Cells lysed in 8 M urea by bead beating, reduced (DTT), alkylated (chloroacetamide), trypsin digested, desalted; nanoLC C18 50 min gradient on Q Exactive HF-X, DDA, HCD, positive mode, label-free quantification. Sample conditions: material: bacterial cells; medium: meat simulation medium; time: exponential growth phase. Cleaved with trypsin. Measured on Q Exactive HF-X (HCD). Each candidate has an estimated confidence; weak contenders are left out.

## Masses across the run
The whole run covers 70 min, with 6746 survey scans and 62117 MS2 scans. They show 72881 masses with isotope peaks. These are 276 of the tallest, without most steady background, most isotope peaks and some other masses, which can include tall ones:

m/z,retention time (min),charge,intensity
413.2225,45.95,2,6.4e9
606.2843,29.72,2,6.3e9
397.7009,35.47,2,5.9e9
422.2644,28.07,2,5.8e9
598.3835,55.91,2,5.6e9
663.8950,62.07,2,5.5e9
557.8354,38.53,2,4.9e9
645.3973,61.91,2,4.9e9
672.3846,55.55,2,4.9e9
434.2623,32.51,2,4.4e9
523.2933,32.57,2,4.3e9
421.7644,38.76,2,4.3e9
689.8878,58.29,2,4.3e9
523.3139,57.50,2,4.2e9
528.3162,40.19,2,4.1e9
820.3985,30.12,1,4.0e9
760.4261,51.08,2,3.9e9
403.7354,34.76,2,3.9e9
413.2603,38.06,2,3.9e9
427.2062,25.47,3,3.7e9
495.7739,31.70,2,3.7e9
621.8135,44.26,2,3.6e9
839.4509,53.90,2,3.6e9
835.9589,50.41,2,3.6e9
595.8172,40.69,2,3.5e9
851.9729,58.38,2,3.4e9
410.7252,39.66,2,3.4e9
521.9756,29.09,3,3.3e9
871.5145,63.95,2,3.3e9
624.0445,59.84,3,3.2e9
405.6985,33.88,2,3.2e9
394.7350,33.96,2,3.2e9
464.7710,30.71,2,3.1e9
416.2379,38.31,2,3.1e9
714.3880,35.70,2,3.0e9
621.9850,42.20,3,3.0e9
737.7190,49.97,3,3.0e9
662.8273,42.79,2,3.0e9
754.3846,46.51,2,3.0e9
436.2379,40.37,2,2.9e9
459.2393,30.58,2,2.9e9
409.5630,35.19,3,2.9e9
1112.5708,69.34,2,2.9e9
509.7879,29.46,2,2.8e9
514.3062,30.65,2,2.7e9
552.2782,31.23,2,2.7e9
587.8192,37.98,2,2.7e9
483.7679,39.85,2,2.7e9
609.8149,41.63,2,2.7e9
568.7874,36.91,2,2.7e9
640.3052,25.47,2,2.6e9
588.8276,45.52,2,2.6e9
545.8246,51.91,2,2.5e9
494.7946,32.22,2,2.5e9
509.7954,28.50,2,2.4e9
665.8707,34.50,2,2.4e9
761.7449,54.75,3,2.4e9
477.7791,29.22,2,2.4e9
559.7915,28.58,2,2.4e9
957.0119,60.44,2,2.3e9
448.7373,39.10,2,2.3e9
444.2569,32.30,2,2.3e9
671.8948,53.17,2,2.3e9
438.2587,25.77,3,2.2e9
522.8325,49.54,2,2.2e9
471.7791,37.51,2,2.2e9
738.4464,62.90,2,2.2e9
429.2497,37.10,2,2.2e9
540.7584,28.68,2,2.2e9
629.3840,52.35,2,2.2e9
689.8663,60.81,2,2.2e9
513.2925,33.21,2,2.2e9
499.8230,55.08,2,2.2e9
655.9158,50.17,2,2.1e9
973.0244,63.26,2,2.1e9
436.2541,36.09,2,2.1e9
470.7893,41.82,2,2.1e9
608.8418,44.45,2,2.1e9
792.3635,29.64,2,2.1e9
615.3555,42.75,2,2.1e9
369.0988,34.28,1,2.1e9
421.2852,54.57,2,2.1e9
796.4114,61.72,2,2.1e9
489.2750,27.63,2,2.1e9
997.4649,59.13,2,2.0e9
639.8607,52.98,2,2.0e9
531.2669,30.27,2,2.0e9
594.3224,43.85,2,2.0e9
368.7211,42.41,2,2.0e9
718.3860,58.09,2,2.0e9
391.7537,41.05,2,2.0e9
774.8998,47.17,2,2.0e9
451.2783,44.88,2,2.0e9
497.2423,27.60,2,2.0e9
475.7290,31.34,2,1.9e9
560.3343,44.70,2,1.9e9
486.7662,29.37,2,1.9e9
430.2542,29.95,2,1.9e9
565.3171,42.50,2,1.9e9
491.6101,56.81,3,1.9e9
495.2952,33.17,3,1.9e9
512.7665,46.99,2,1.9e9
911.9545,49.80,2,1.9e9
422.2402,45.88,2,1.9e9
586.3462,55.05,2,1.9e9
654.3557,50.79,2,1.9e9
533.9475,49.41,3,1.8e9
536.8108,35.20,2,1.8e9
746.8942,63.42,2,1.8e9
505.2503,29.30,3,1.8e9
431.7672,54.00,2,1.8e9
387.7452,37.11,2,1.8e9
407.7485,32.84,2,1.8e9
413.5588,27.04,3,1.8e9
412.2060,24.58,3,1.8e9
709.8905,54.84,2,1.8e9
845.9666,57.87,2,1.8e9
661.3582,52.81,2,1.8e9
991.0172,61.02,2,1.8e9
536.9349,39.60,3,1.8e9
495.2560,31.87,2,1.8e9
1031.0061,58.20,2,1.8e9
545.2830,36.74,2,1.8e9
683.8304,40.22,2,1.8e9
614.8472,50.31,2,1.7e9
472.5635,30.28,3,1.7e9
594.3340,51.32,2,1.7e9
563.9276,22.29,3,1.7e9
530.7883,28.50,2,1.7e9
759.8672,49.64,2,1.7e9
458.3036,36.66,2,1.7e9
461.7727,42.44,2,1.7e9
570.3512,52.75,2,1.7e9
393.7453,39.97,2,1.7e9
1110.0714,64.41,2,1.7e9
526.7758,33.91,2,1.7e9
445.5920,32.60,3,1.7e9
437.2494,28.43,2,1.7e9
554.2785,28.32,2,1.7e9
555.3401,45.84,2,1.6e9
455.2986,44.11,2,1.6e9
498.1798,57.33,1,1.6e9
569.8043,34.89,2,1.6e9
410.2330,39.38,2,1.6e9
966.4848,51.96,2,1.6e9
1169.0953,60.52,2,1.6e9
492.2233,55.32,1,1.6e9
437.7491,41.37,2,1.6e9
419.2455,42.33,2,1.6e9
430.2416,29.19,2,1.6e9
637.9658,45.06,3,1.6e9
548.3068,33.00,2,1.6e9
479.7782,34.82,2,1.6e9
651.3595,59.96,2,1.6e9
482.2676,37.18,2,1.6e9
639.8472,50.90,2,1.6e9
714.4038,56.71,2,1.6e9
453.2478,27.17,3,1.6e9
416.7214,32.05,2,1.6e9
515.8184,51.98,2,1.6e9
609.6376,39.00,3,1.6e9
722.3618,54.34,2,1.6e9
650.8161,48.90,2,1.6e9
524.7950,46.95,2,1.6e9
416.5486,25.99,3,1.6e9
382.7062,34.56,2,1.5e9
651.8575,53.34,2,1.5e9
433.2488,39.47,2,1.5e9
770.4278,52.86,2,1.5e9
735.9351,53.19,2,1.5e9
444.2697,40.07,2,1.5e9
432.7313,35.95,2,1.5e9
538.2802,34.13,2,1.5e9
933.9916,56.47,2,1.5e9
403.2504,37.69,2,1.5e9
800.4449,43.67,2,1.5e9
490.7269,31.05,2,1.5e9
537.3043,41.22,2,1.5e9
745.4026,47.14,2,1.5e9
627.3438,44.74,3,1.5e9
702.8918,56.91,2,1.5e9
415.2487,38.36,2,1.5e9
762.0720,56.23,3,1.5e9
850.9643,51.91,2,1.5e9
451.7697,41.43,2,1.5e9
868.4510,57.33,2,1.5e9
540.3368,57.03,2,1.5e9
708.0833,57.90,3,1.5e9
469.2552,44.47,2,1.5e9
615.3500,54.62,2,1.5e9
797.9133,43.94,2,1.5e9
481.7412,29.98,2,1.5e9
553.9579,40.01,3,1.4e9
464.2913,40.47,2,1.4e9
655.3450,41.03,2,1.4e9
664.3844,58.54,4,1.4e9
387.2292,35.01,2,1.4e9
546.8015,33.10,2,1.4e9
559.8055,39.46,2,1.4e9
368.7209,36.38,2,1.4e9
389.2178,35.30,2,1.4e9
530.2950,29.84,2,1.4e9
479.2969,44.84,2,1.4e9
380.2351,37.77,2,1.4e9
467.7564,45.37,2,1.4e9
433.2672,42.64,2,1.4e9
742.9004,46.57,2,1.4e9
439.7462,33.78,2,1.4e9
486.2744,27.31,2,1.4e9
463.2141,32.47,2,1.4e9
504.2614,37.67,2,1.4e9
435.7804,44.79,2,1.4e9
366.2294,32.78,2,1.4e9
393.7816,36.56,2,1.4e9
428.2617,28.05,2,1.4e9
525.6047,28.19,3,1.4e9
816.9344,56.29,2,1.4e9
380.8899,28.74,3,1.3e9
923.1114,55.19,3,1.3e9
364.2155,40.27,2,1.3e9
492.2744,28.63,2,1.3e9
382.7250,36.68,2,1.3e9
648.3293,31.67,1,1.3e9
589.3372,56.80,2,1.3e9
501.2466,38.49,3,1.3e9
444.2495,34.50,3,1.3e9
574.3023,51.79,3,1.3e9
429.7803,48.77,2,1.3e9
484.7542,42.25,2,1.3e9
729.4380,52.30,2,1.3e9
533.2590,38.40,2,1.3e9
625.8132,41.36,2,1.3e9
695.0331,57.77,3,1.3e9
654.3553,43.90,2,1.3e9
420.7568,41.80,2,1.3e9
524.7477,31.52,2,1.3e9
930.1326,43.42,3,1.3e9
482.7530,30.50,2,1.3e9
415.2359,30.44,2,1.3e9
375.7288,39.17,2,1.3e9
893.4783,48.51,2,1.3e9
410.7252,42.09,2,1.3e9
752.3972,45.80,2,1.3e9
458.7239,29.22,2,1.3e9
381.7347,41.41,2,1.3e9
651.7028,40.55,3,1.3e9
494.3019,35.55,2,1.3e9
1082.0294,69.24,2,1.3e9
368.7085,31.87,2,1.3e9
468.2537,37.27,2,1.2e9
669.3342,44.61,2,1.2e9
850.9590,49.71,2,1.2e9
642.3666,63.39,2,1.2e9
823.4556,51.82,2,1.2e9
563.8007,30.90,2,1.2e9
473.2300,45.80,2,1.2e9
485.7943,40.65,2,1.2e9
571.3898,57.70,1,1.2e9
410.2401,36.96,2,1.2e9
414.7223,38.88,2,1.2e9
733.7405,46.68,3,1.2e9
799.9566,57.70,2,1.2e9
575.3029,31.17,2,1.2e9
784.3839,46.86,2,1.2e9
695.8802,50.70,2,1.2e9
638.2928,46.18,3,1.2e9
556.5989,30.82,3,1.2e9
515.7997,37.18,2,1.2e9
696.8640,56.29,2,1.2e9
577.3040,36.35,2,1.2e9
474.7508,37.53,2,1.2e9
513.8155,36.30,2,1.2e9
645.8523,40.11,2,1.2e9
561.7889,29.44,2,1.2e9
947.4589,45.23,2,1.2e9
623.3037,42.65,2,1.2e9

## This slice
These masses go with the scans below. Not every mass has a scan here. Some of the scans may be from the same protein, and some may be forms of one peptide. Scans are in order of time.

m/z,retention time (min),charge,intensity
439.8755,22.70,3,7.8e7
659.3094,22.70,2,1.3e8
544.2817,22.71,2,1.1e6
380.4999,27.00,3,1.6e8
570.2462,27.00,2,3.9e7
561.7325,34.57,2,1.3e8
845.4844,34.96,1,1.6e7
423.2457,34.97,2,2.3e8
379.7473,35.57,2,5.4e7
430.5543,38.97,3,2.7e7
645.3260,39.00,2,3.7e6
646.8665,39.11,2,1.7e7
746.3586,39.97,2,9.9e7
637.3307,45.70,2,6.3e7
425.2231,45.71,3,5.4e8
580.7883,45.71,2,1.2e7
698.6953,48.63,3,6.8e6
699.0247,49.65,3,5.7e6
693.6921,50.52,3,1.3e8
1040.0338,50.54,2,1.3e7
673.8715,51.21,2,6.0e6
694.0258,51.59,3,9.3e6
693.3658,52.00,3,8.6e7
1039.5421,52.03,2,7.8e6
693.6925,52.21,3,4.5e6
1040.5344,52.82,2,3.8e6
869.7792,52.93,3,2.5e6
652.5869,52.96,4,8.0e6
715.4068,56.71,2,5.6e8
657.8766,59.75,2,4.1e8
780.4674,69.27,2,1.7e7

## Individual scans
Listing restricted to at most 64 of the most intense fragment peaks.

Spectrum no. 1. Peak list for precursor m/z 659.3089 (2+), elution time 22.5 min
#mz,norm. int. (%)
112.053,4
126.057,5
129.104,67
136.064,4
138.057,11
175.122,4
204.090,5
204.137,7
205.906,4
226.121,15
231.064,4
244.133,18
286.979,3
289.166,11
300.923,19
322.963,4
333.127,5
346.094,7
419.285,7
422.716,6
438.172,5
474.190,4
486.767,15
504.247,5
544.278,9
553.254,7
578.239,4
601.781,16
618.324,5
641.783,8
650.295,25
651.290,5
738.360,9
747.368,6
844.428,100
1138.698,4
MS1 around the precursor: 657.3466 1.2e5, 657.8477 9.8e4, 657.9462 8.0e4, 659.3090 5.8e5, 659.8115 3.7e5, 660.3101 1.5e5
Call: DDDKPETVENR, 0.99
Source protein: Adenylate kinase (adk, A0A2R7ZTX9)
Labelled peaks:
y7: 844.428
parent-H2O++: 650.295
int. DK: 244.133
y8++: 486.767
y2: 289.166
y9++: 544.278
b3: 346.094
y7++: 422.716
y6: 747.368
y5: 618.324
y1: 175.122
b2: 231.064
b4: 474.190

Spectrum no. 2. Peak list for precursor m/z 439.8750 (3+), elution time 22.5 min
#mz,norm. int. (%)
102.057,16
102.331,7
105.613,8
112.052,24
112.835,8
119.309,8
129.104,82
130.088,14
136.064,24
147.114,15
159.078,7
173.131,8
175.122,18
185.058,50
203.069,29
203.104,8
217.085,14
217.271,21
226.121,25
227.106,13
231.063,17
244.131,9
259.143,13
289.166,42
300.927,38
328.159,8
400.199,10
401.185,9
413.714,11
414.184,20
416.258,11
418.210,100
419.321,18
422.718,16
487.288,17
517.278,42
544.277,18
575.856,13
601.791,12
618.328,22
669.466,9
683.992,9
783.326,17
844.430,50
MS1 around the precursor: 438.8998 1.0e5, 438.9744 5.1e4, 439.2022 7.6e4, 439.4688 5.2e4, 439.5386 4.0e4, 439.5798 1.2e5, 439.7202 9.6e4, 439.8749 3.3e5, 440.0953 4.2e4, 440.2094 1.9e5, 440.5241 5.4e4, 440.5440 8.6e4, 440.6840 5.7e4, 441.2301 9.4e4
The same neutral mass as scan 1, at another charge and at about the same time. Shared peaks include that scan's b2, y1, y2, y5, y7, y7++ and y9++.
Call: DDDKPETVENR, 0.99
Source protein: Adenylate kinase (adk, A0A2R7ZTX9)
Labelled peaks:
y3: 418.210
y7: 844.430
y2: 289.166
y4: 517.278
a2: 203.069
y5: 618.328
y9++: 544.277
y1: 175.122
b2: 231.063
b7-H2O: 783.326
immonium E: 102.057
y7++: 422.718
int. PE: 227.106
y4++: 259.143
y10++: 601.791
y7-H2O++: 413.714
y3-H2O: 400.199
int. DK: 244.131
y3-NH3: 401.185

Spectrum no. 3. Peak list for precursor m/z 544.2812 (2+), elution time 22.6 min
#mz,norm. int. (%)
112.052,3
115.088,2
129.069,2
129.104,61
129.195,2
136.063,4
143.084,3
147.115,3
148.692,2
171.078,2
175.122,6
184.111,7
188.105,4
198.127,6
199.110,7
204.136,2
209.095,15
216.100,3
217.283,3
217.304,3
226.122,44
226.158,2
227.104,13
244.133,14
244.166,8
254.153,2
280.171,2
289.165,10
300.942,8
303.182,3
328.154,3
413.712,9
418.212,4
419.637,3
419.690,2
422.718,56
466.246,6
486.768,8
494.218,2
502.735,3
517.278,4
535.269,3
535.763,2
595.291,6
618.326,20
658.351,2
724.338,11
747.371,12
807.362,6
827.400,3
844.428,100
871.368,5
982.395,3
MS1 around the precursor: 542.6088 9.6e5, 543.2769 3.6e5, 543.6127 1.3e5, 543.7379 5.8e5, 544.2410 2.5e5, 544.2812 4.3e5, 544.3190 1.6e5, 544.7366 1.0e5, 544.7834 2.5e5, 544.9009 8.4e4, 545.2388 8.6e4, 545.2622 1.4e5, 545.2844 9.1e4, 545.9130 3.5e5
Relative to scan 2, the neutral mass is about 230.06 Da lighter. The two peak together, so the shorter may have broken off the longer in the ion source. Recurring here: that scan's y1, y2, y3, y4, y5, y7 and y7++. Shifted by that mass, divided by the ion's charge: scan 2's y10++ to 486.768 (y8++ here).
Call: DKPETVENR, 0.99
Source protein: Adenylate kinase (adk, A0A2R7ZTX9)
Labelled peaks:
y7: 844.428
y7++: 422.718
b2-H2O: 226.122
y5: 618.326
b2: 244.133
b2-NH3: 227.104
y6: 747.371
y2: 289.165
y7-H2O++: 413.712
y8++: 486.768
y1: 175.122
y3: 418.212
y4: 517.278
parent-H2O++: 535.269
y7-NH3: 827.400
int. PET: 328.154
int. KP: 226.158
parent-NH3++: 535.763

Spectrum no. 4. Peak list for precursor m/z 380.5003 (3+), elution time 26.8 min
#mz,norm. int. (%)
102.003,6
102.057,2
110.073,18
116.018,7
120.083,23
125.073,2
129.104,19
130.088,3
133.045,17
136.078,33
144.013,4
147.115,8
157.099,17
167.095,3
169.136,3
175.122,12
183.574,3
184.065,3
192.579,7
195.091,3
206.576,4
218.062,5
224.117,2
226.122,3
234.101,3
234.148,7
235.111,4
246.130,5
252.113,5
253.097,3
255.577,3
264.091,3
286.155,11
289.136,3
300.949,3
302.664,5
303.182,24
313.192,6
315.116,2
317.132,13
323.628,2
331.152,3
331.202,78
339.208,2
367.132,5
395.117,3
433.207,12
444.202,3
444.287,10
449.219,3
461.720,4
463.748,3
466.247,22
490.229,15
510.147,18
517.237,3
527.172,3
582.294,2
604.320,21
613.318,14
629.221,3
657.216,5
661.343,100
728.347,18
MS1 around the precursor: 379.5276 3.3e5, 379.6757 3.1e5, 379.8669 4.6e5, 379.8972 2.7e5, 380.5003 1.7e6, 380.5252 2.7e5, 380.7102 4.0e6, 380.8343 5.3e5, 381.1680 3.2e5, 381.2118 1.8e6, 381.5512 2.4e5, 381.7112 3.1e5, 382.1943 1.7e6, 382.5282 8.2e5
Call: C(cam)GGHDFYQR, 0.99
Source protein: Adenylate kinase (adk, A0A2R7ZTX9)
Labelled peaks:
immonium Y: 136.078
y2: 303.182
immonium F: 120.083
y3: 466.247
y5: 728.347
immonium H: 110.073
a1: 133.045
y8++: 490.229
y4: 613.318
y1: 175.122
y6++: 433.207
y2-NH3: 286.155
b2: 218.062
int. GGH: 252.113
b4++: 206.576
y7++: 461.720
b5++: 264.091
b5: 527.172
y3-NH3: 449.219

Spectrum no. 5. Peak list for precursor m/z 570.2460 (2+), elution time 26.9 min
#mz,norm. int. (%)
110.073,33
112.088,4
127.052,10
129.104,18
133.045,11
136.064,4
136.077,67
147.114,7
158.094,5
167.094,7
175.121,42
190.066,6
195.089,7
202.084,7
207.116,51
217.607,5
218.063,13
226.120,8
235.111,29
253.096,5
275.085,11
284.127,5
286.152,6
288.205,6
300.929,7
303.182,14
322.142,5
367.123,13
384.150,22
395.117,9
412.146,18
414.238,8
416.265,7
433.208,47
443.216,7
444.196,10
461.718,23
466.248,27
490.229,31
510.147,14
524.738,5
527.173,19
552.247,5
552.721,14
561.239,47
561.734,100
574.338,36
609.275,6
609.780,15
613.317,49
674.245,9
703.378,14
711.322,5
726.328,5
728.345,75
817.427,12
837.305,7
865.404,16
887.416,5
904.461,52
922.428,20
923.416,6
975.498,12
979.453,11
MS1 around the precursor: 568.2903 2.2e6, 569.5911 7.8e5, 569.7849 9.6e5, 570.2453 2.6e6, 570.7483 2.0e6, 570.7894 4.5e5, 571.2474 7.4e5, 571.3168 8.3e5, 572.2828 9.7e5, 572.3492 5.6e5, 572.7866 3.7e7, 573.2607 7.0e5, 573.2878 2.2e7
Same neutral mass as scan 4, in a different charge state and at about the same time. Shared peaks include that scan's y1, y2, y3, y4, y5, y6++, y7++ and y8++.
Call: C(cam)GGHDFYQR, 0.99
Source protein: Adenylate kinase (adk, A0A2R7ZTX9)
Labelled peaks:
parent-NH3++: 561.734
y5: 728.345
immonium Y: 136.077
y4: 613.317
parent-H2O++: 561.239
y6++: 433.208
y1: 175.121
immonium H: 110.073
y8++: 490.229
y3: 466.248
y7++: 461.718
a4: 384.150
y7: 922.428
b5: 527.173
b4: 412.146
y6: 865.404
y2: 303.182
b2: 218.063
b3: 275.085
a1: 133.045
y8: 979.453
b6: 674.245
b7: 837.305
int. GH-CO: 167.094
int. GH: 195.089
y2-NH3: 286.152
a2: 190.066
y5-NH3: 711.322
int. HD: 253.096
y1-NH3: 158.094
immonium R-NH3: 112.088
Probable second peptide in the scan: YASNEGTQIR, charge 2, m/z 569.79; its peaks: b2 235.111, y2 288.205, b3 322.142, y3 416.265, y5 574.338, y7 817.427, y8 904.461, y9 975.498

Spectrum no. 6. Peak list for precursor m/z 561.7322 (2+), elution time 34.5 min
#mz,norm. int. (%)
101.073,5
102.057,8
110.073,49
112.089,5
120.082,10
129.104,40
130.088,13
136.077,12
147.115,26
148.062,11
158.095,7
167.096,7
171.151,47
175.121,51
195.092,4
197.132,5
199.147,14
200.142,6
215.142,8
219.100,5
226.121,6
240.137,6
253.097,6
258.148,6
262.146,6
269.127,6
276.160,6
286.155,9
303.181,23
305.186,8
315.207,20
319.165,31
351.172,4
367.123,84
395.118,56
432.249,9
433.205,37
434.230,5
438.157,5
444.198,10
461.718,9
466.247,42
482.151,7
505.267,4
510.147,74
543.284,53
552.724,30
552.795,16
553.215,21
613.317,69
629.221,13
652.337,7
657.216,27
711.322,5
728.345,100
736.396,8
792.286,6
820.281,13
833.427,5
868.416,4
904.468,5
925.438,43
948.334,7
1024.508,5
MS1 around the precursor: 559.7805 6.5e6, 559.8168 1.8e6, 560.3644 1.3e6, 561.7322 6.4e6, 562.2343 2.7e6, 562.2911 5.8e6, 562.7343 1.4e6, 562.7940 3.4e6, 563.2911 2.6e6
Compared with scan 5, the neutral mass is about 17.03 Da lighter. The peaks in common include scan 5's y1, y2, y3, y4, y5, y6++ and y7++. Shifted by that mass: scan 5's b4 to 395.118, b5 to 510.147, b6 to 657.216, b7 to 820.281.
Call: C(pyrocam)GGHDFYQR, 0.75; else none of these, 0.25
Source protein: Adenylate kinase (adk, A0A2R7ZTX9), if the peptide is right
Labelled peaks:
y5: 728.345
a4: 367.123
b5: 510.147
y4: 613.317
b4: 395.118
y1: 175.121
immonium H: 110.073
y3: 466.247
y6++: 433.205
parent-H2O++: 552.724
b6: 657.216
y2: 303.181
parent-NH3++: 553.215
b7: 820.281
a6: 629.221
immonium Y: 136.077
immonium F: 120.082
y2-NH3: 286.155
y7++: 461.718
a5: 482.151
b8: 948.334
int. GH-CO: 167.096
y1-NH3: 158.095
a7: 792.286
int. HD: 253.097
immonium Q: 101.073
immonium R-NH3: 112.089
y5-NH3: 711.322
int. GH: 195.092

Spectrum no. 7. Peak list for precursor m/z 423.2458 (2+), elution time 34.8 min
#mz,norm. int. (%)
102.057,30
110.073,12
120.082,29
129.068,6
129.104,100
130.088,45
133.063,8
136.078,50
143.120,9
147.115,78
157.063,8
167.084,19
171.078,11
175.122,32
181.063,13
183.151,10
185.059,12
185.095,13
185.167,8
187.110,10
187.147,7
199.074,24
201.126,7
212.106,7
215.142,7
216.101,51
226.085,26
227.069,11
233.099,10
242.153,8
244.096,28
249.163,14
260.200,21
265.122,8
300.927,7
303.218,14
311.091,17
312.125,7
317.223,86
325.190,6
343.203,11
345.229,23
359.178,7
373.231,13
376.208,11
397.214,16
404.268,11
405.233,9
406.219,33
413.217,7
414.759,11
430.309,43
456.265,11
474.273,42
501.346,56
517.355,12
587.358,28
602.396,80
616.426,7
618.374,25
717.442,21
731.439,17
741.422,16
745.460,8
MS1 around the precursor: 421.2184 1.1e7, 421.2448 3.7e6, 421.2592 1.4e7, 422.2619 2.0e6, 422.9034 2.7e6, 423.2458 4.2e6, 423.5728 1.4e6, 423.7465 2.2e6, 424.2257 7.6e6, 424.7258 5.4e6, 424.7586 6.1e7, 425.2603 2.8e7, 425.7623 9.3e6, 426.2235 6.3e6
Call: NETALGLK, 0.99
Source protein: Adenylate kinase (adk, A0A2R7ZTX9)
Labelled peaks:
y1-H2O: 129.104
y3: 317.223
y6: 602.396
y1: 147.115
y5: 501.346
a2: 216.101
y1-NH3: 130.088
y4: 430.309
immonium E: 102.057
b2: 244.096
b2-H2O: 226.085
y2: 260.200
y7: 731.439
b2-NH3: 227.069
int. TALG: 343.203
int. ALG: 242.153

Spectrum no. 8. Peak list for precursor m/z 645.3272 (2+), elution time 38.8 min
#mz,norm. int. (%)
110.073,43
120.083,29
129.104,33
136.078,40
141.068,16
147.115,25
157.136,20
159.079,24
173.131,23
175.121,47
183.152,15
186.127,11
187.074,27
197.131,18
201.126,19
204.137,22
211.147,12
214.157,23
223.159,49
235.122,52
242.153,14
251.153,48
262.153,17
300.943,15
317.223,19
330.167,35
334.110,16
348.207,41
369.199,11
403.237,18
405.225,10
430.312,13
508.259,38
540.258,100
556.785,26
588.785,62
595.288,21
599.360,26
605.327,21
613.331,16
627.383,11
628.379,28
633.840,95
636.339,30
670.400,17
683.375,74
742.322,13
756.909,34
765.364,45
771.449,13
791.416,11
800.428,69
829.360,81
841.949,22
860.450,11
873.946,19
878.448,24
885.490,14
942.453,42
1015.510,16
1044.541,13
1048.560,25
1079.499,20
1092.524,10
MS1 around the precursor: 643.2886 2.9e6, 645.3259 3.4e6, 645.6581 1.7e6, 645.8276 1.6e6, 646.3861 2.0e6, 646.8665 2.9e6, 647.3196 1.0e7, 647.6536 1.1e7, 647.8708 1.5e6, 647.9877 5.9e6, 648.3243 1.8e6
Call: IPHISTGDM(ox)FR, 0.99
Source protein: Adenylate kinase (adk, A0A2R7ZTX9)
Labelled peaks:
y9++: 540.258
y7: 829.360
y10++: 588.785
y1: 175.121
y7-CH4SO: 765.364
immonium H: 110.073
y8: 942.453
b3: 348.207
y9-CH4SO++: 508.259
immonium F: 120.083
y10-CH4SO++: 556.785
y8-CH4SO: 878.448
y9: 1079.499
parent-CH4SO++: 613.331
y9-CH4SO: 1015.510
a2: 183.152
y6: 742.322
b2: 211.147

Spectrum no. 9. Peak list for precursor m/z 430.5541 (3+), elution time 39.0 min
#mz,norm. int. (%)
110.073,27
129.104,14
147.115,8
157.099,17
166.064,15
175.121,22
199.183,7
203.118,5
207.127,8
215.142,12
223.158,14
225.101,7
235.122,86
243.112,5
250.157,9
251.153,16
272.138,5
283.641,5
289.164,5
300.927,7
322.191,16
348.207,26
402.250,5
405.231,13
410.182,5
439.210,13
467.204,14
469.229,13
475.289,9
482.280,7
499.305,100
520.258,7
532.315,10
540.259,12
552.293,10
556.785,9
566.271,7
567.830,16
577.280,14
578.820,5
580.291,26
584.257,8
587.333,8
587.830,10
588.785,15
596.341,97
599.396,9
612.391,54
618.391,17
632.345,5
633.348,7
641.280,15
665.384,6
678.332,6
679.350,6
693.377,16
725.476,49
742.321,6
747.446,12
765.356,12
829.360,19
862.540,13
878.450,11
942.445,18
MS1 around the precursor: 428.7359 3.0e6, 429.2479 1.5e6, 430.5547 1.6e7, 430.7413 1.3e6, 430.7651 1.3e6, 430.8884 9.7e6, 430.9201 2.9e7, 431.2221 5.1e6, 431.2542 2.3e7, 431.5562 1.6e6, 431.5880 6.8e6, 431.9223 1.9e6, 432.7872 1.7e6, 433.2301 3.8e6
The same neutral mass as scan 8, in a different charge state and at about the same time. Recurring here: that scan's b3, y1, y6, y7, y8, y9++ and y10++.
Call: IPHISTGDM(ox)FR, 0.99
Source protein: Adenylate kinase (adk, A0A2R7ZTX9)
Labelled peaks:
immonium H: 110.073
b3: 348.207
y1: 175.121
y7: 829.360
y8: 942.445
y2: 322.191
y5: 641.280
y10++: 588.785
y5-CH4SO: 577.280
y3: 469.229
y3-CH4SO: 405.231
y9++: 540.259
y8-CH4SO: 878.450
y10-CH4SO++: 556.785
y4: 584.257
y4-CH4SO: 520.258
y6: 742.321
y6-CH4SO: 678.332
Probable second peptide in the scan: VGANSHLLPINR, charge 3, m/z 430.92; its peaks: b2 157.099, y2 289.164, y3 402.250, y4 499.305, y5 612.391, y6 725.476, y7 862.540

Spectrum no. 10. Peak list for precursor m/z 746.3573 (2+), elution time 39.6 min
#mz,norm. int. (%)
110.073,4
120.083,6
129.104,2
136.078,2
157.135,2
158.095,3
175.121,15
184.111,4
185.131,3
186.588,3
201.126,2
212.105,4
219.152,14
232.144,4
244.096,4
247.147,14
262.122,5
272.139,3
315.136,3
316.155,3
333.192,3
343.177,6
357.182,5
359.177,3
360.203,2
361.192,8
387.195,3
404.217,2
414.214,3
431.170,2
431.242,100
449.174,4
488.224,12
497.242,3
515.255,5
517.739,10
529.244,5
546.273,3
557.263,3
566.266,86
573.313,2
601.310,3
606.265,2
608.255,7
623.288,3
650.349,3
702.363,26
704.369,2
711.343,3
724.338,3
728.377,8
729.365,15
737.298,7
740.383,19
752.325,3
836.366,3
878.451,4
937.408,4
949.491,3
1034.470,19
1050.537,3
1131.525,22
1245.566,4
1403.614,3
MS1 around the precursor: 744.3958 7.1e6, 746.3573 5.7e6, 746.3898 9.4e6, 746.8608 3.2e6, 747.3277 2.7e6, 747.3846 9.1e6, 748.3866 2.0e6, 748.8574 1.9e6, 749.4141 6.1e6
Call: VFNPPTVEGTC(cam)DR, 0.99
Source protein: Adenylate kinase (adk, A0A2R7ZTX9)
Labelled peaks:
y10++: 566.266
y10: 1131.525
y9: 1034.470
y1: 175.121
a2: 219.152
b2: 247.147
y9++: 517.739
b3: 361.192
y6: 737.298
y5: 608.255
immonium F: 120.083
b3-H2O: 343.177
int. FN: 262.122
y8: 937.408
int. NP: 212.105
y11: 1245.566
int. NP-CO: 184.111
int. TVEG: 387.195
int. FNP: 359.177
y7: 836.366
y10-H2O++: 557.263
y11++: 623.288
y2-H2O: 272.139
y1-NH3: 158.095
int. TV: 201.126

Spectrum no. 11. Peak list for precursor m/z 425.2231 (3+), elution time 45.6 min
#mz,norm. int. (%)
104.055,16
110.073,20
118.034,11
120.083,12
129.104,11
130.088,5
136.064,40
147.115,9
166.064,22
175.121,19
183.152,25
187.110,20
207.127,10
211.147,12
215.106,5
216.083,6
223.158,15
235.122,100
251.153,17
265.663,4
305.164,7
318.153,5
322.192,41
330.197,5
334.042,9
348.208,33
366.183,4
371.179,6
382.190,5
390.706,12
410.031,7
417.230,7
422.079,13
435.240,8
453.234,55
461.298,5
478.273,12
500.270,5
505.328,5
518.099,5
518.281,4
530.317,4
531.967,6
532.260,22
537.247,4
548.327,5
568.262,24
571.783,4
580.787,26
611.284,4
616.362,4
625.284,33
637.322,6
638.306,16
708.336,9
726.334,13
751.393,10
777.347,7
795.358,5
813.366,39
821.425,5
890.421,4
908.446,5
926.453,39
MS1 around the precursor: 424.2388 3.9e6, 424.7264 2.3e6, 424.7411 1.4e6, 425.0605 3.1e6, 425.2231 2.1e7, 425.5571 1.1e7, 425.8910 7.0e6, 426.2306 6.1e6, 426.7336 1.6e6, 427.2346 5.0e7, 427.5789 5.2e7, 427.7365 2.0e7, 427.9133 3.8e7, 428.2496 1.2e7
Compared with scan 8, this peptide measures about 15.99 Da lighter. Recurring here: that scan's b2, b3 and y1. Moved by the same mass, divided by the ion's charge: that scan's y6 to 726.334, y7 to 813.366, y8 to 926.453, y9++ to 532.260, y10++ to 580.787.
Call: IPHISTGDMFR, 0.99
Source protein: Adenylate kinase (adk, A0A2R7ZTX9)
Labelled peaks:
int. PH: 235.122
y3: 453.234
y2: 322.192
y8: 926.453
y7: 813.366
y5: 625.284
b3: 348.208
y10++: 580.787
a2: 183.152
y4: 568.262
y9++: 532.260
immonium H: 110.073
y1: 175.121
int. HI: 251.153
immonium M: 104.055
int. HI-CO: 223.158
y6: 726.334
immonium F: 120.083
b2: 211.147
int. PH-CO: 207.127
int. PHIS: 435.240
y2-NH3: 305.164
b5: 548.327
b8: 821.425
b3-H2O: 330.197
b4: 461.298
y8-H2O: 908.446
y7-H2O: 795.358
y10-H2O++: 571.783
b5-H2O: 530.317
b5-H2O++: 265.663

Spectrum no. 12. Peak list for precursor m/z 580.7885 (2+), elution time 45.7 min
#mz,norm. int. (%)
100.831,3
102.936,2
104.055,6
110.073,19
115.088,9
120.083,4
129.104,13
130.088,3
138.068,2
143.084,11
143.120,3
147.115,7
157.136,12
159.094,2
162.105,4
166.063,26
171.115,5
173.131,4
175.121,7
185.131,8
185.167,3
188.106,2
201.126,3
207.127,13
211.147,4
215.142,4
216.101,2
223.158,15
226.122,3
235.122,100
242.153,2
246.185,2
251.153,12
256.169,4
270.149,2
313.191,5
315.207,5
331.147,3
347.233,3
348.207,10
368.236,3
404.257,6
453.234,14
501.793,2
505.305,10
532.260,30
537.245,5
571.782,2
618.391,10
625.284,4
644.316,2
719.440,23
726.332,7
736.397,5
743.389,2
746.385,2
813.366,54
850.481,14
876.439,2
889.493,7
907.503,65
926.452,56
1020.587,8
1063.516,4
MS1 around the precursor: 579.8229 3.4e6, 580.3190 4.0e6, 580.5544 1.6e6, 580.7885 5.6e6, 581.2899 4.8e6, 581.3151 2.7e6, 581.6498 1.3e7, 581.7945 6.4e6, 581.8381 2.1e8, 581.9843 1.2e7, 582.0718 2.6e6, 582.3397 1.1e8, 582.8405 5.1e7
Relative to scan 11, the neutral mass is about 113.09 Da lighter. The two peak together, so the shorter may have broken off the longer in the ion source. Shared peaks include scan 11's y1, y3, y5, y6, y7, y8 and y9++. Shifted by that mass: that scan's b3 to 235.122 (b2 here), b4 to 348.207 (b3 here).
Call: PHISTGDMFR, 0.99
Source protein: Adenylate kinase (adk, A0A2R7ZTX9)
Labelled peaks:
b2: 235.122
y8: 926.452
y7: 813.366
y9++: 532.260
immonium H: 110.073
int. HI-CO: 223.158
y3: 453.234
a2: 207.127
int. HI: 251.153
b3: 348.207
y6: 726.332
y1: 175.121
immonium M: 104.055
int. IS-CO: 173.131
y5: 625.284
y9: 1063.516
immonium F: 120.083
int. IS: 201.126
parent-H2O++: 571.782

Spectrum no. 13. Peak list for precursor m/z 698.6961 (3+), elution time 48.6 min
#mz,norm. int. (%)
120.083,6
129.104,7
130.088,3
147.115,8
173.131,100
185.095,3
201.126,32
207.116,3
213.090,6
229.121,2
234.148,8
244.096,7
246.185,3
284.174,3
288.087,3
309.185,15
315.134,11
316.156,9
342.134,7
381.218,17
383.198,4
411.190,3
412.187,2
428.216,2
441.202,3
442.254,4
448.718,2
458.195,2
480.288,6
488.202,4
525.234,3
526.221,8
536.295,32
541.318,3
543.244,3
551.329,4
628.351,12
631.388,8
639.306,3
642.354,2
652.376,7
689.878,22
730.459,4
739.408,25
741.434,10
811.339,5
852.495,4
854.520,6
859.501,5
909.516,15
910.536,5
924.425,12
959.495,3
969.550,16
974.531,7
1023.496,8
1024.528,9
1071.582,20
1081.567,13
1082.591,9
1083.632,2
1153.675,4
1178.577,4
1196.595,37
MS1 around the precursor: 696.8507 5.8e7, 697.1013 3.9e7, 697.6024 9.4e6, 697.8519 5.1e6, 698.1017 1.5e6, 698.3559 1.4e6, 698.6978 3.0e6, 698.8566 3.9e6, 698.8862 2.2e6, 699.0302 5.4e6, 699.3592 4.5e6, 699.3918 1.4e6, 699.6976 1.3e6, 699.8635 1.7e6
Call: SFM(ox)DKGELVPDEVTNGIVK, 0.99
Source protein: Adenylate kinase (adk, A0A2R7ZTX9)
Labelled peaks:
y10++: 536.295
y10: 1071.582
b8: 924.425
b9: 1023.496
y1: 147.115
y6: 631.388
y9: 974.531
int. PDE: 342.134
y1-H2O: 129.104
immonium F: 120.083
b7: 811.339
y8: 859.501
y7: 730.459
b9-CH4SO: 959.495
y1-NH3: 130.088
a2: 207.116
int. VPDE: 441.202
y2: 246.185
Probable second peptide in the scan: SIDGDGLSTAVFSK, charge 2, m/z 698.86; its peaks: b2 201.126, y2 234.148, b3 316.156, y3 381.218, y4 480.288, b5 488.202, y5 551.329, y6 652.376, y7 739.408, y8 852.495, y9 909.516, y11 1081.567, y12 1196.595

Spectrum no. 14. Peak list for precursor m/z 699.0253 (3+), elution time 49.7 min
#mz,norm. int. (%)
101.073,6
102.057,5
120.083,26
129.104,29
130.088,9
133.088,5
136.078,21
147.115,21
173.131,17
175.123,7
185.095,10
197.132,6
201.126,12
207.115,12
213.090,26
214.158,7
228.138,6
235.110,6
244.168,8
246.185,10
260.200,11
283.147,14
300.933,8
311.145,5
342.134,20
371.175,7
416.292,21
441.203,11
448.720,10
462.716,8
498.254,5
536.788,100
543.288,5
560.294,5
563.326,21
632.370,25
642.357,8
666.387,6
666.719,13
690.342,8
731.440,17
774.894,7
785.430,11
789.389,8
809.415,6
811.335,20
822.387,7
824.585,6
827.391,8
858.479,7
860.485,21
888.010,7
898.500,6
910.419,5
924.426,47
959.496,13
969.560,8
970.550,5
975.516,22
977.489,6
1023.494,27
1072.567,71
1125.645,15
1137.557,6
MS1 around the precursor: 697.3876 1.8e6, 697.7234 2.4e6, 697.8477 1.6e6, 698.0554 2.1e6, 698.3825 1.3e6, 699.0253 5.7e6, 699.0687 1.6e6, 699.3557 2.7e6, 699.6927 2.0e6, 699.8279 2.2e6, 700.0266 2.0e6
Against scan 13, this peptide measures about 0.99 Da heavier. The peaks in common include scan 13's b7, b8, b9, y1 and y2. Moved by the same mass: scan 13's y6 to 632.370, y7 to 731.440, y8 to 860.485, y9 to 975.516, y10 to 1072.567.
Call: SFM(ox)DKGELVPDEVTN(deam)GIVK, 0.98
Source protein: Adenylate kinase (adk, A0A2R7ZTX9)
Labelled peaks:
y10++: 536.788
y10: 1072.567
b8: 924.426
y1-H2O: 129.104
b9: 1023.494
int. PD: 213.090
immonium F: 120.083
y6: 632.370
y9: 975.516
y8: 860.485
y1: 147.115
y4: 416.292
b7: 811.335
int. PDE: 342.134
int. VT-CO: 173.131
y7: 731.440
b9-CH4SO: 959.496
int. VT: 201.126
a2: 207.115
int. VPDE: 441.203
int. PD-CO: 185.095
y2: 246.185
y1-NH3: 130.088
b8++: 462.716
b2: 235.110
int. VP: 197.132
immonium E: 102.057

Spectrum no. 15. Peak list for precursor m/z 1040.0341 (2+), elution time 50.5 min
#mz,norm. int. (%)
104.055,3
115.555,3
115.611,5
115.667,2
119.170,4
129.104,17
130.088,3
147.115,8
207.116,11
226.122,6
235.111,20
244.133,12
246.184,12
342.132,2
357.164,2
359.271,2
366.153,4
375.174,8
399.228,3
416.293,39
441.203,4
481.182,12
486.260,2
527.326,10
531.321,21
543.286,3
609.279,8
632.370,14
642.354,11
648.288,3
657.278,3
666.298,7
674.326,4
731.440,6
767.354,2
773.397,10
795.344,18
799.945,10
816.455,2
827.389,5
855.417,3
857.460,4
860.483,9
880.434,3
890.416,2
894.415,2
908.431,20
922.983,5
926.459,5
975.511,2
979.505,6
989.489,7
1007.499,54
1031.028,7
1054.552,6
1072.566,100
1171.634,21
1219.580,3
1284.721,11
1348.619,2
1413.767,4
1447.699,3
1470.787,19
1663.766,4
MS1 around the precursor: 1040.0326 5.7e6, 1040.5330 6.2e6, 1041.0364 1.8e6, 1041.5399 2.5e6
Against scan 14, this peptide measures about 16.00 Da lighter. Shared peaks include that scan's y1, y2, y4, y6, y7, y8, y9 and y10. Shifted by that mass: that scan's b7 to 795.344, b8 to 908.431, b9 to 1007.499.
Call: SFMDKGELVPDEVTN(deam)GIVK, 0.99
Source protein: Adenylate kinase (adk, A0A2R7ZTX9)
Labelled peaks:
y10: 1072.566
b9: 1007.499
y4: 416.293
y5: 531.321
y11: 1171.634
b8: 908.431
b2: 235.111
y14: 1470.787
b7: 795.344
y1-H2O: 129.104
y6: 632.370
int. DK: 244.133
y2: 246.184
b4: 481.182
a2: 207.116
y12: 1284.721
y15++: 799.945
y8: 860.483
y1: 147.115
b5: 609.279
int. MDK: 375.174
b9-H2O: 989.489
parent-H2O++: 1031.028
b6: 666.298
a9: 979.505
y10-H2O: 1054.552
y7: 731.440
y17++: 922.983
y13: 1413.767
b15: 1663.766
b3: 366.153
y16++: 857.460
int. VPDE: 441.203
b6-H2O: 648.288
b13: 1447.699
y1-NH3: 130.088
immonium M: 104.055
int. GELV: 399.228
a8: 880.434
b11: 1219.580
int. PDEVTN(deam): 657.278
y9: 975.511
b8-H2O: 890.416
a7: 767.354
int. PDE: 342.132
y3: 359.271
b12: 1348.619

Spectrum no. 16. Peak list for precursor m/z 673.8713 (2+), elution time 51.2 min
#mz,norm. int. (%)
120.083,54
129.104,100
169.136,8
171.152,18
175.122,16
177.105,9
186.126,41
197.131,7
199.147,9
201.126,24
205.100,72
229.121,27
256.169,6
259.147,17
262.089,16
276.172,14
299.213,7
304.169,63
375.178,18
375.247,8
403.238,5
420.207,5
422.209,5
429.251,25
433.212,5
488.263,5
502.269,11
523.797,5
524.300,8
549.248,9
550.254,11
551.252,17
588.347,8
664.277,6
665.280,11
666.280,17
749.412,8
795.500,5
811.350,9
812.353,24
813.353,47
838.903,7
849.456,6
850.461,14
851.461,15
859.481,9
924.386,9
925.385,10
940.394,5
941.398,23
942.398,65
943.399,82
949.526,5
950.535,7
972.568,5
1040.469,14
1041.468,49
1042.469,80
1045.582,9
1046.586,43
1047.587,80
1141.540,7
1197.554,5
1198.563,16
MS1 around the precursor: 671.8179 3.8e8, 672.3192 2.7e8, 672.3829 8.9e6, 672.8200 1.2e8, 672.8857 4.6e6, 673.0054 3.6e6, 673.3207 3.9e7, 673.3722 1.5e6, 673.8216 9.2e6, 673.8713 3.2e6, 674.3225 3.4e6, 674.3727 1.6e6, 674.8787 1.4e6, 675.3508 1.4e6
Call: M(ox)NLILM(ox)GLPGAGK, 0.90
Source protein: Adenylate kinase (adk, A0A2R7ZTX9)
Labelled peaks:
y1-H2O: 129.104
y2-H2O: 186.126
y5: 429.251
b3: 375.178
b2: 262.089
y9: 859.481
b4: 488.263
y10: 972.568

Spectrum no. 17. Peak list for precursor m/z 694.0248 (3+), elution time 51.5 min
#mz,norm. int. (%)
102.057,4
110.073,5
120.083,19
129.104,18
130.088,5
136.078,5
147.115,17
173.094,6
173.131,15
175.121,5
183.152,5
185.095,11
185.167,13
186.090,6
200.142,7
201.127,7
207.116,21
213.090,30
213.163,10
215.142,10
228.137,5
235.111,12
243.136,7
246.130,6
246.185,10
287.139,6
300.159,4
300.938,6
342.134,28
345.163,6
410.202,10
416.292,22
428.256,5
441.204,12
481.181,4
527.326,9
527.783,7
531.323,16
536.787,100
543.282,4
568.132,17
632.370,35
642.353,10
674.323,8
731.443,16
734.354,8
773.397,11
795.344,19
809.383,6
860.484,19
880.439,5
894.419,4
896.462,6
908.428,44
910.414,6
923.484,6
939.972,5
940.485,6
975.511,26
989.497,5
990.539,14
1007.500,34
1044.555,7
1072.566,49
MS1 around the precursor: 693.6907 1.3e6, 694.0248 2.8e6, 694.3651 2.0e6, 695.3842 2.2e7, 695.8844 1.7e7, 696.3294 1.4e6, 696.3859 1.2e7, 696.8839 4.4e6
Call: AYM(ox)DKGNLVPDEVTN(deam)GIVK, 0.99
Source protein: a variant or close relative of Adenylate kinase (adk, A0A2R7ZTX9)
Labelled peaks:
y10++: 536.787
y10: 1072.566
y6: 632.370
int. PD: 213.090
int. PDE: 342.134
y9: 975.511
y4: 416.292
a2: 207.116
y8: 860.484
y1-H2O: 129.104
y1: 147.115
y7: 731.443
y5: 531.323
int. VT-CO: 173.131
int. LV-CO: 185.167
int. VPDE: 441.204
b2: 235.111
int. PD-CO: 185.095
y2: 246.185
int. LV: 213.163
y10-H2O++: 527.783
int. VT: 201.127
int. NL-CO: 200.142
y17++: 923.484
immonium Y: 136.078
y1-NH3: 130.088
int. NL: 228.137
immonium E: 102.057

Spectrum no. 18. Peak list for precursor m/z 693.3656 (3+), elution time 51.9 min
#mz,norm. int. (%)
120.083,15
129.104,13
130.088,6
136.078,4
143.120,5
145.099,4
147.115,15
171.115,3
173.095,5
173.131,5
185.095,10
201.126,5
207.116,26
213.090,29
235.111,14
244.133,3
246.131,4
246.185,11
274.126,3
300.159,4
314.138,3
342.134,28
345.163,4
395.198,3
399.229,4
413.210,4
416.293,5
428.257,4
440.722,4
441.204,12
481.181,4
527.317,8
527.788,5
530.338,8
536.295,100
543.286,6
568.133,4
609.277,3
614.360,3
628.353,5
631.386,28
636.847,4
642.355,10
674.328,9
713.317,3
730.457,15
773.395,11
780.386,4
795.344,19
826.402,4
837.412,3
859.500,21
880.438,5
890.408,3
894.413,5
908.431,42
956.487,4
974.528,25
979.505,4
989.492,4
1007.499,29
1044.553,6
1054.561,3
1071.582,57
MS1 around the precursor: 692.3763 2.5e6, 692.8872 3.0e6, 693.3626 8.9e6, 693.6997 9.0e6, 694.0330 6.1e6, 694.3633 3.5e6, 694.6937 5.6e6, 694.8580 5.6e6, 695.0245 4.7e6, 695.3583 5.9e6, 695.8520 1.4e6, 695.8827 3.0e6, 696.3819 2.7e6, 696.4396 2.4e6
Relative to scan 15, the neutral mass is about 0.98 Da lighter. Shared peaks include scan 15's b4, b5, b7, b8, b9, y1, y2 and y4. Shifted by that mass: scan 15's y5 to 530.338, y6 to 631.386, y7 to 730.457, y8 to 859.500, y9 to 974.528.
Call: SFMDKGELVPDEVTNGIVK, 0.99
Source protein: Adenylate kinase (adk, A0A2R7ZTX9)
Labelled peaks:
y10++: 536.295
y10: 1071.582
b8: 908.431
int. PD: 213.090
b9: 1007.499
y6: 631.386
int. PDE: 342.134
a2: 207.116
y9: 974.528
y8: 859.500
b7: 795.344
y7: 730.457
immonium F: 120.083
y1: 147.115
b2: 235.111
y1-H2O: 129.104
int. VPDE: 441.204
y2: 246.185
int. PD-CO: 185.095
y5: 530.338
y1-NH3: 130.088
y4: 416.293
int. VT-CO: 173.131
int. GI-CO: 143.120
int. VT: 201.126
a8: 880.438
a9: 979.505
int. GEL: 300.159
b9-H2O: 989.492
b4: 481.181
int. GELV: 399.229
int. KGEL: 428.257
b5: 609.277
y10-NH3: 1054.561
int. DK: 244.133
int. GI: 171.115
y6-NH3: 614.360

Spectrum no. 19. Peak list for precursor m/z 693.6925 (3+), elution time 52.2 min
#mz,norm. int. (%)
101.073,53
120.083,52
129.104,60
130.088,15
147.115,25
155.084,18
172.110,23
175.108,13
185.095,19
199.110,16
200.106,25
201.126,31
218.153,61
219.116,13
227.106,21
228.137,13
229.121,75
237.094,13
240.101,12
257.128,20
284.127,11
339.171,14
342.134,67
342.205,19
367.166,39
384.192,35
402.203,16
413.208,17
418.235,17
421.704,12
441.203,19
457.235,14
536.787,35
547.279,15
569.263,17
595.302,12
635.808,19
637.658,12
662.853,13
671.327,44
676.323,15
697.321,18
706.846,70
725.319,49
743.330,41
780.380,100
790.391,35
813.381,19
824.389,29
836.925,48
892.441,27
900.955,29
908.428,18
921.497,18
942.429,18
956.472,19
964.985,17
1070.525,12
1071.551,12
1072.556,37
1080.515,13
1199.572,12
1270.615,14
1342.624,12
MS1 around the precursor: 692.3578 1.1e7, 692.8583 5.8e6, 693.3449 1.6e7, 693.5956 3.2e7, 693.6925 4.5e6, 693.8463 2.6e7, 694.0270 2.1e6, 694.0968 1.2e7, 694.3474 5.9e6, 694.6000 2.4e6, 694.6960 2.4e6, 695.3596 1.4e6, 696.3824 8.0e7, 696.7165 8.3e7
Call: no confident match

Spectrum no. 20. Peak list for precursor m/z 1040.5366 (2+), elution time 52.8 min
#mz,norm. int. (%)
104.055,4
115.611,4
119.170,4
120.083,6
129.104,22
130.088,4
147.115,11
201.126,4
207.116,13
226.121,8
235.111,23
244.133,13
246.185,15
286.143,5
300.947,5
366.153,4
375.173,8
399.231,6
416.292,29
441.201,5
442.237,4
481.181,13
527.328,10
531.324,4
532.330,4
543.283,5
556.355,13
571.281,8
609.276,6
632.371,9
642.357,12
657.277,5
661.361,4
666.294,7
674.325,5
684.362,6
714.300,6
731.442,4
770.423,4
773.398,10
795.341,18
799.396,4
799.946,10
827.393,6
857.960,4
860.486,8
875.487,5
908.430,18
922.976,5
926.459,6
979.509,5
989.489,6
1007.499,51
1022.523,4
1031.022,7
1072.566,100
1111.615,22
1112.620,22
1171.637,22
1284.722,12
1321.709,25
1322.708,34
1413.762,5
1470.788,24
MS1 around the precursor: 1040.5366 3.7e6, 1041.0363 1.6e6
Same neutral mass as scan 17, at another charge. Shared peaks include that scan's y1, y2, y4, y5, y6, y7, y8 and y10.
Call: AYM(ox)DKGNLVPDEVTN(deam)GIVK, 0.98
Source protein: a variant or close relative of Adenylate kinase (adk, A0A2R7ZTX9)
Labelled peaks:
y10: 1072.566
y4: 416.292
b2: 235.111
y1-H2O: 129.104
y11: 1171.637
y2: 246.185
a2: 207.116
y12: 1284.722
y1: 147.115
y6: 632.371
y8: 860.486
int. PDEVTN(deam): 657.277
int. N(deam)GI: 286.143
int. VPDE: 441.201
y7: 731.442
immonium M: 104.055
y1-NH3: 130.088
y5: 531.324

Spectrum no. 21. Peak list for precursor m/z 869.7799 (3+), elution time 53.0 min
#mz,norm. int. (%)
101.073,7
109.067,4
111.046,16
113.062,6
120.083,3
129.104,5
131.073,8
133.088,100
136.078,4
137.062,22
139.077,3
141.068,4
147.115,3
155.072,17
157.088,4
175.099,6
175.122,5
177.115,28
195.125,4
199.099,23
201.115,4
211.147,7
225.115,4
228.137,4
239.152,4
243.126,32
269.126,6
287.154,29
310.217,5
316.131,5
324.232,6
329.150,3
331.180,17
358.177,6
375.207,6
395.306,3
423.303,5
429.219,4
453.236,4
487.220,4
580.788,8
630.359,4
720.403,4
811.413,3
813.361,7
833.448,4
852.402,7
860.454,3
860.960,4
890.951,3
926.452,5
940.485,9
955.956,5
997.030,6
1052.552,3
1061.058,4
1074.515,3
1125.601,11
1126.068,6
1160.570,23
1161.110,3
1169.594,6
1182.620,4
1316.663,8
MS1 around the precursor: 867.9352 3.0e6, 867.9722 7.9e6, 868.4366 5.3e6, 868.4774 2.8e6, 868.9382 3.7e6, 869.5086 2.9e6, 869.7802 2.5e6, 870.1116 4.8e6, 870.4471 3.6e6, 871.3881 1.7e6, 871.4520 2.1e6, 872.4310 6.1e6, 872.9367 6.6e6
Compared with scan 11, this peptide measures about 1333.67 Da heavier. Shared peaks include scan 11's y1, y3, y7, y8 and y10++.
Call: GTQAEQIVDTYKIPHISTGDMFR, 0.90
Source protein: Adenylate kinase (adk, A0A2R7ZTX9)
Labelled peaks:
y10: 1160.570
y16++: 940.485
y10++: 580.788
b12-H2O: 1316.663
immonium Q: 101.073
y7: 813.361
b3-H2O: 269.126
b4: 358.177
y17++: 997.030
y1: 175.122
y8: 926.452
b2-H2O: 141.068
b5: 487.220
immonium Y: 136.078
y18++: 1061.058
y3: 453.236
y15++: 890.951
immonium F: 120.083
y20++: 1161.110
y18-NH3++: 1052.552

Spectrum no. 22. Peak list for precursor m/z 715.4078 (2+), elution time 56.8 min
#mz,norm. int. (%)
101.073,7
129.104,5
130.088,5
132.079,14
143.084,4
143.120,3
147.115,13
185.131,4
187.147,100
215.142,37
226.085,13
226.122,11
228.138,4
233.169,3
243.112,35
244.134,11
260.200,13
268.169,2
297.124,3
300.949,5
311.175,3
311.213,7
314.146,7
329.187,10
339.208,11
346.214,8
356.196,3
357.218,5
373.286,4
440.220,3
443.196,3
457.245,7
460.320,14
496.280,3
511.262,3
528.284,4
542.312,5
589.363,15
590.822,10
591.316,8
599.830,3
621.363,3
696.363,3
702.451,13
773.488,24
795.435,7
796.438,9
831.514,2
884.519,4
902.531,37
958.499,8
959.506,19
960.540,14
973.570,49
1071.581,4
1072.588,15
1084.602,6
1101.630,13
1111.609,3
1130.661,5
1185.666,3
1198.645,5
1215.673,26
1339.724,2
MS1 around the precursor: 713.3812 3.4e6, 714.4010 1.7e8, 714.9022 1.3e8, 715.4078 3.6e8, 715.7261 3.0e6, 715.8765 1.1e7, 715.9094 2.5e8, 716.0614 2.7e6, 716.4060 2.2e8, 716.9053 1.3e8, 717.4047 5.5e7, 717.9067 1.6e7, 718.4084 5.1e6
Call: TLNQAEALESILK, 0.99
Source protein: Adenylate kinase (adk, A0A2R7ZTX9)
Labelled peaks:
a2: 187.147
y9: 973.570
y8: 902.531
b2: 215.142
int. NQ: 243.112
y11: 1215.673
y7: 773.488
y5: 589.363
y4: 460.320
y10: 1101.630
y2: 260.200
y6: 702.451
y1: 147.115
b3: 329.187
immonium Q: 101.073
b4: 457.245
y10-NH3: 1084.602
y1-NH3: 130.088
y10-H2O++: 542.312
y1-H2O: 129.104
y11-NH3: 1198.645
int. AL: 185.131
y8-H2O: 884.519
b5: 528.284
int. LN: 228.138
y3: 373.286
int. LNQ: 356.196
b5-NH3: 511.262
int. NQAE: 443.196
b4-NH3: 440.220
y11-NH3++: 599.830
b3-H2O: 311.175
Probable second peptide in the scan: AATILYSSFDVIK, charge 2, m/z 714.40; its peaks: b2 143.084, b3 244.134, b4 357.218, y7 795.435, y8 958.499, y9 1071.581

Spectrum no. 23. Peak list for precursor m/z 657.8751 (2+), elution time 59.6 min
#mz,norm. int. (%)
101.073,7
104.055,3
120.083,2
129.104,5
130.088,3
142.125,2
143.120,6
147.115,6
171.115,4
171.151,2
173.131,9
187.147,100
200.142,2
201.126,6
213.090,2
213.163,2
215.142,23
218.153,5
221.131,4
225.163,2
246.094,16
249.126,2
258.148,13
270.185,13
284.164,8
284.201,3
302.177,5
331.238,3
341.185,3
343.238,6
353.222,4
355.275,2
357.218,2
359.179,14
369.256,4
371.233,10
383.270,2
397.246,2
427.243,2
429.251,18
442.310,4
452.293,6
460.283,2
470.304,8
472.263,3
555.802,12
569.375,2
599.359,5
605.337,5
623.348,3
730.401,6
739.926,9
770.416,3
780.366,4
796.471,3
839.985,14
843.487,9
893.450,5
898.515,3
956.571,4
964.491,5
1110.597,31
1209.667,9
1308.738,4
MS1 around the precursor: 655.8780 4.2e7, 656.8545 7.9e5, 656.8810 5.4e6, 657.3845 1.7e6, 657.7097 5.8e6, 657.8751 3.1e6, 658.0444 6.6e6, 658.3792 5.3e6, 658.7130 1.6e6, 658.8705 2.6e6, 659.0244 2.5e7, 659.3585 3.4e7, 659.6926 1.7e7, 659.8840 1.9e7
Call: MNLILMGLPGAGK, 0.98
Source protein: Adenylate kinase (adk, A0A2R7ZTX9)
Labelled peaks:
y5: 429.251
b2: 246.094
b3: 359.179
y3-NH3: 258.148
y9: 843.487
y8: 730.401
y1: 147.115
y7: 599.359
y1-H2O: 129.104
y10: 956.571
immonium M: 104.055
y1-NH3: 130.088
b4: 472.263

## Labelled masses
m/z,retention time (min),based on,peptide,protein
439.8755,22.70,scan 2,DDDKPETVENR,adk
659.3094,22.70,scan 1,DDDKPETVENR,adk
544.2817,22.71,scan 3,DKPETVENR,adk
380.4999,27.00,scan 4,C(cam)GGHDFYQR,adk
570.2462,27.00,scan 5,C(cam)GGHDFYQR,adk
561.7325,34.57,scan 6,C(pyrocam)GGHDFYQR (uncertain),"adk, if the peptide is right"
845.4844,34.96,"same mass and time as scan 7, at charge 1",NETALGLK,adk
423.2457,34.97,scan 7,NETALGLK,adk
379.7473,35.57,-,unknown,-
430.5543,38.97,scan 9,IPHISTGDM(ox)FR,adk
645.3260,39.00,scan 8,IPHISTGDM(ox)FR,adk
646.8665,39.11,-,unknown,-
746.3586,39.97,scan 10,VFNPPTVEGTC(cam)DR,adk
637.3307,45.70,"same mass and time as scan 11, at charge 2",IPHISTGDMFR,adk
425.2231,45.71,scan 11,IPHISTGDMFR,adk
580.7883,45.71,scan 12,PHISTGDMFR,adk
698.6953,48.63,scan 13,SFM(ox)DKGELVPDEVTNGIVK,adk
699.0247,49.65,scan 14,SFM(ox)DKGELVPDEVTN(deam)GIVK,adk
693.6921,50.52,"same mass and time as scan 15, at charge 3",SFMDKGELVPDEVTN(deam)GIVK,adk
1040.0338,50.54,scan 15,SFMDKGELVPDEVTN(deam)GIVK,adk
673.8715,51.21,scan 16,M(ox)NLILM(ox)GLPGAGK,adk
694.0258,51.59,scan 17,AYM(ox)DKGNLVPDEVTN(deam)GIVK,a variant or close relative of adk
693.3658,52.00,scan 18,SFMDKGELVPDEVTNGIVK,adk
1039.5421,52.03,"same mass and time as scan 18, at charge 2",SFMDKGELVPDEVTNGIVK,adk
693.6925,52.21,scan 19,unknown,-
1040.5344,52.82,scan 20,AYM(ox)DKGNLVPDEVTN(deam)GIVK,a variant or close relative of adk
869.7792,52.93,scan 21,GTQAEQIVDTYKIPHISTGDMFR,adk
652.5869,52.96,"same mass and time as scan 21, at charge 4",GTQAEQIVDTYKIPHISTGDMFR,adk
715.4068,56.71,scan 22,TLNQAEALESILK,adk
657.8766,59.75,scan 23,MNLILMGLPGAGK,adk
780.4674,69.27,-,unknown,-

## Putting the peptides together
- Scans 1, 2, 3, 4, 5, 7, 8, 9, 10, 11, 12, 13, 14, 15, 16, 17, 18, 20, 21, 22 and 23: 12 peptides of Adenylate kinase (adk, A0A2R7ZTX9) or of its close relatives. Scan 6 may belong here too.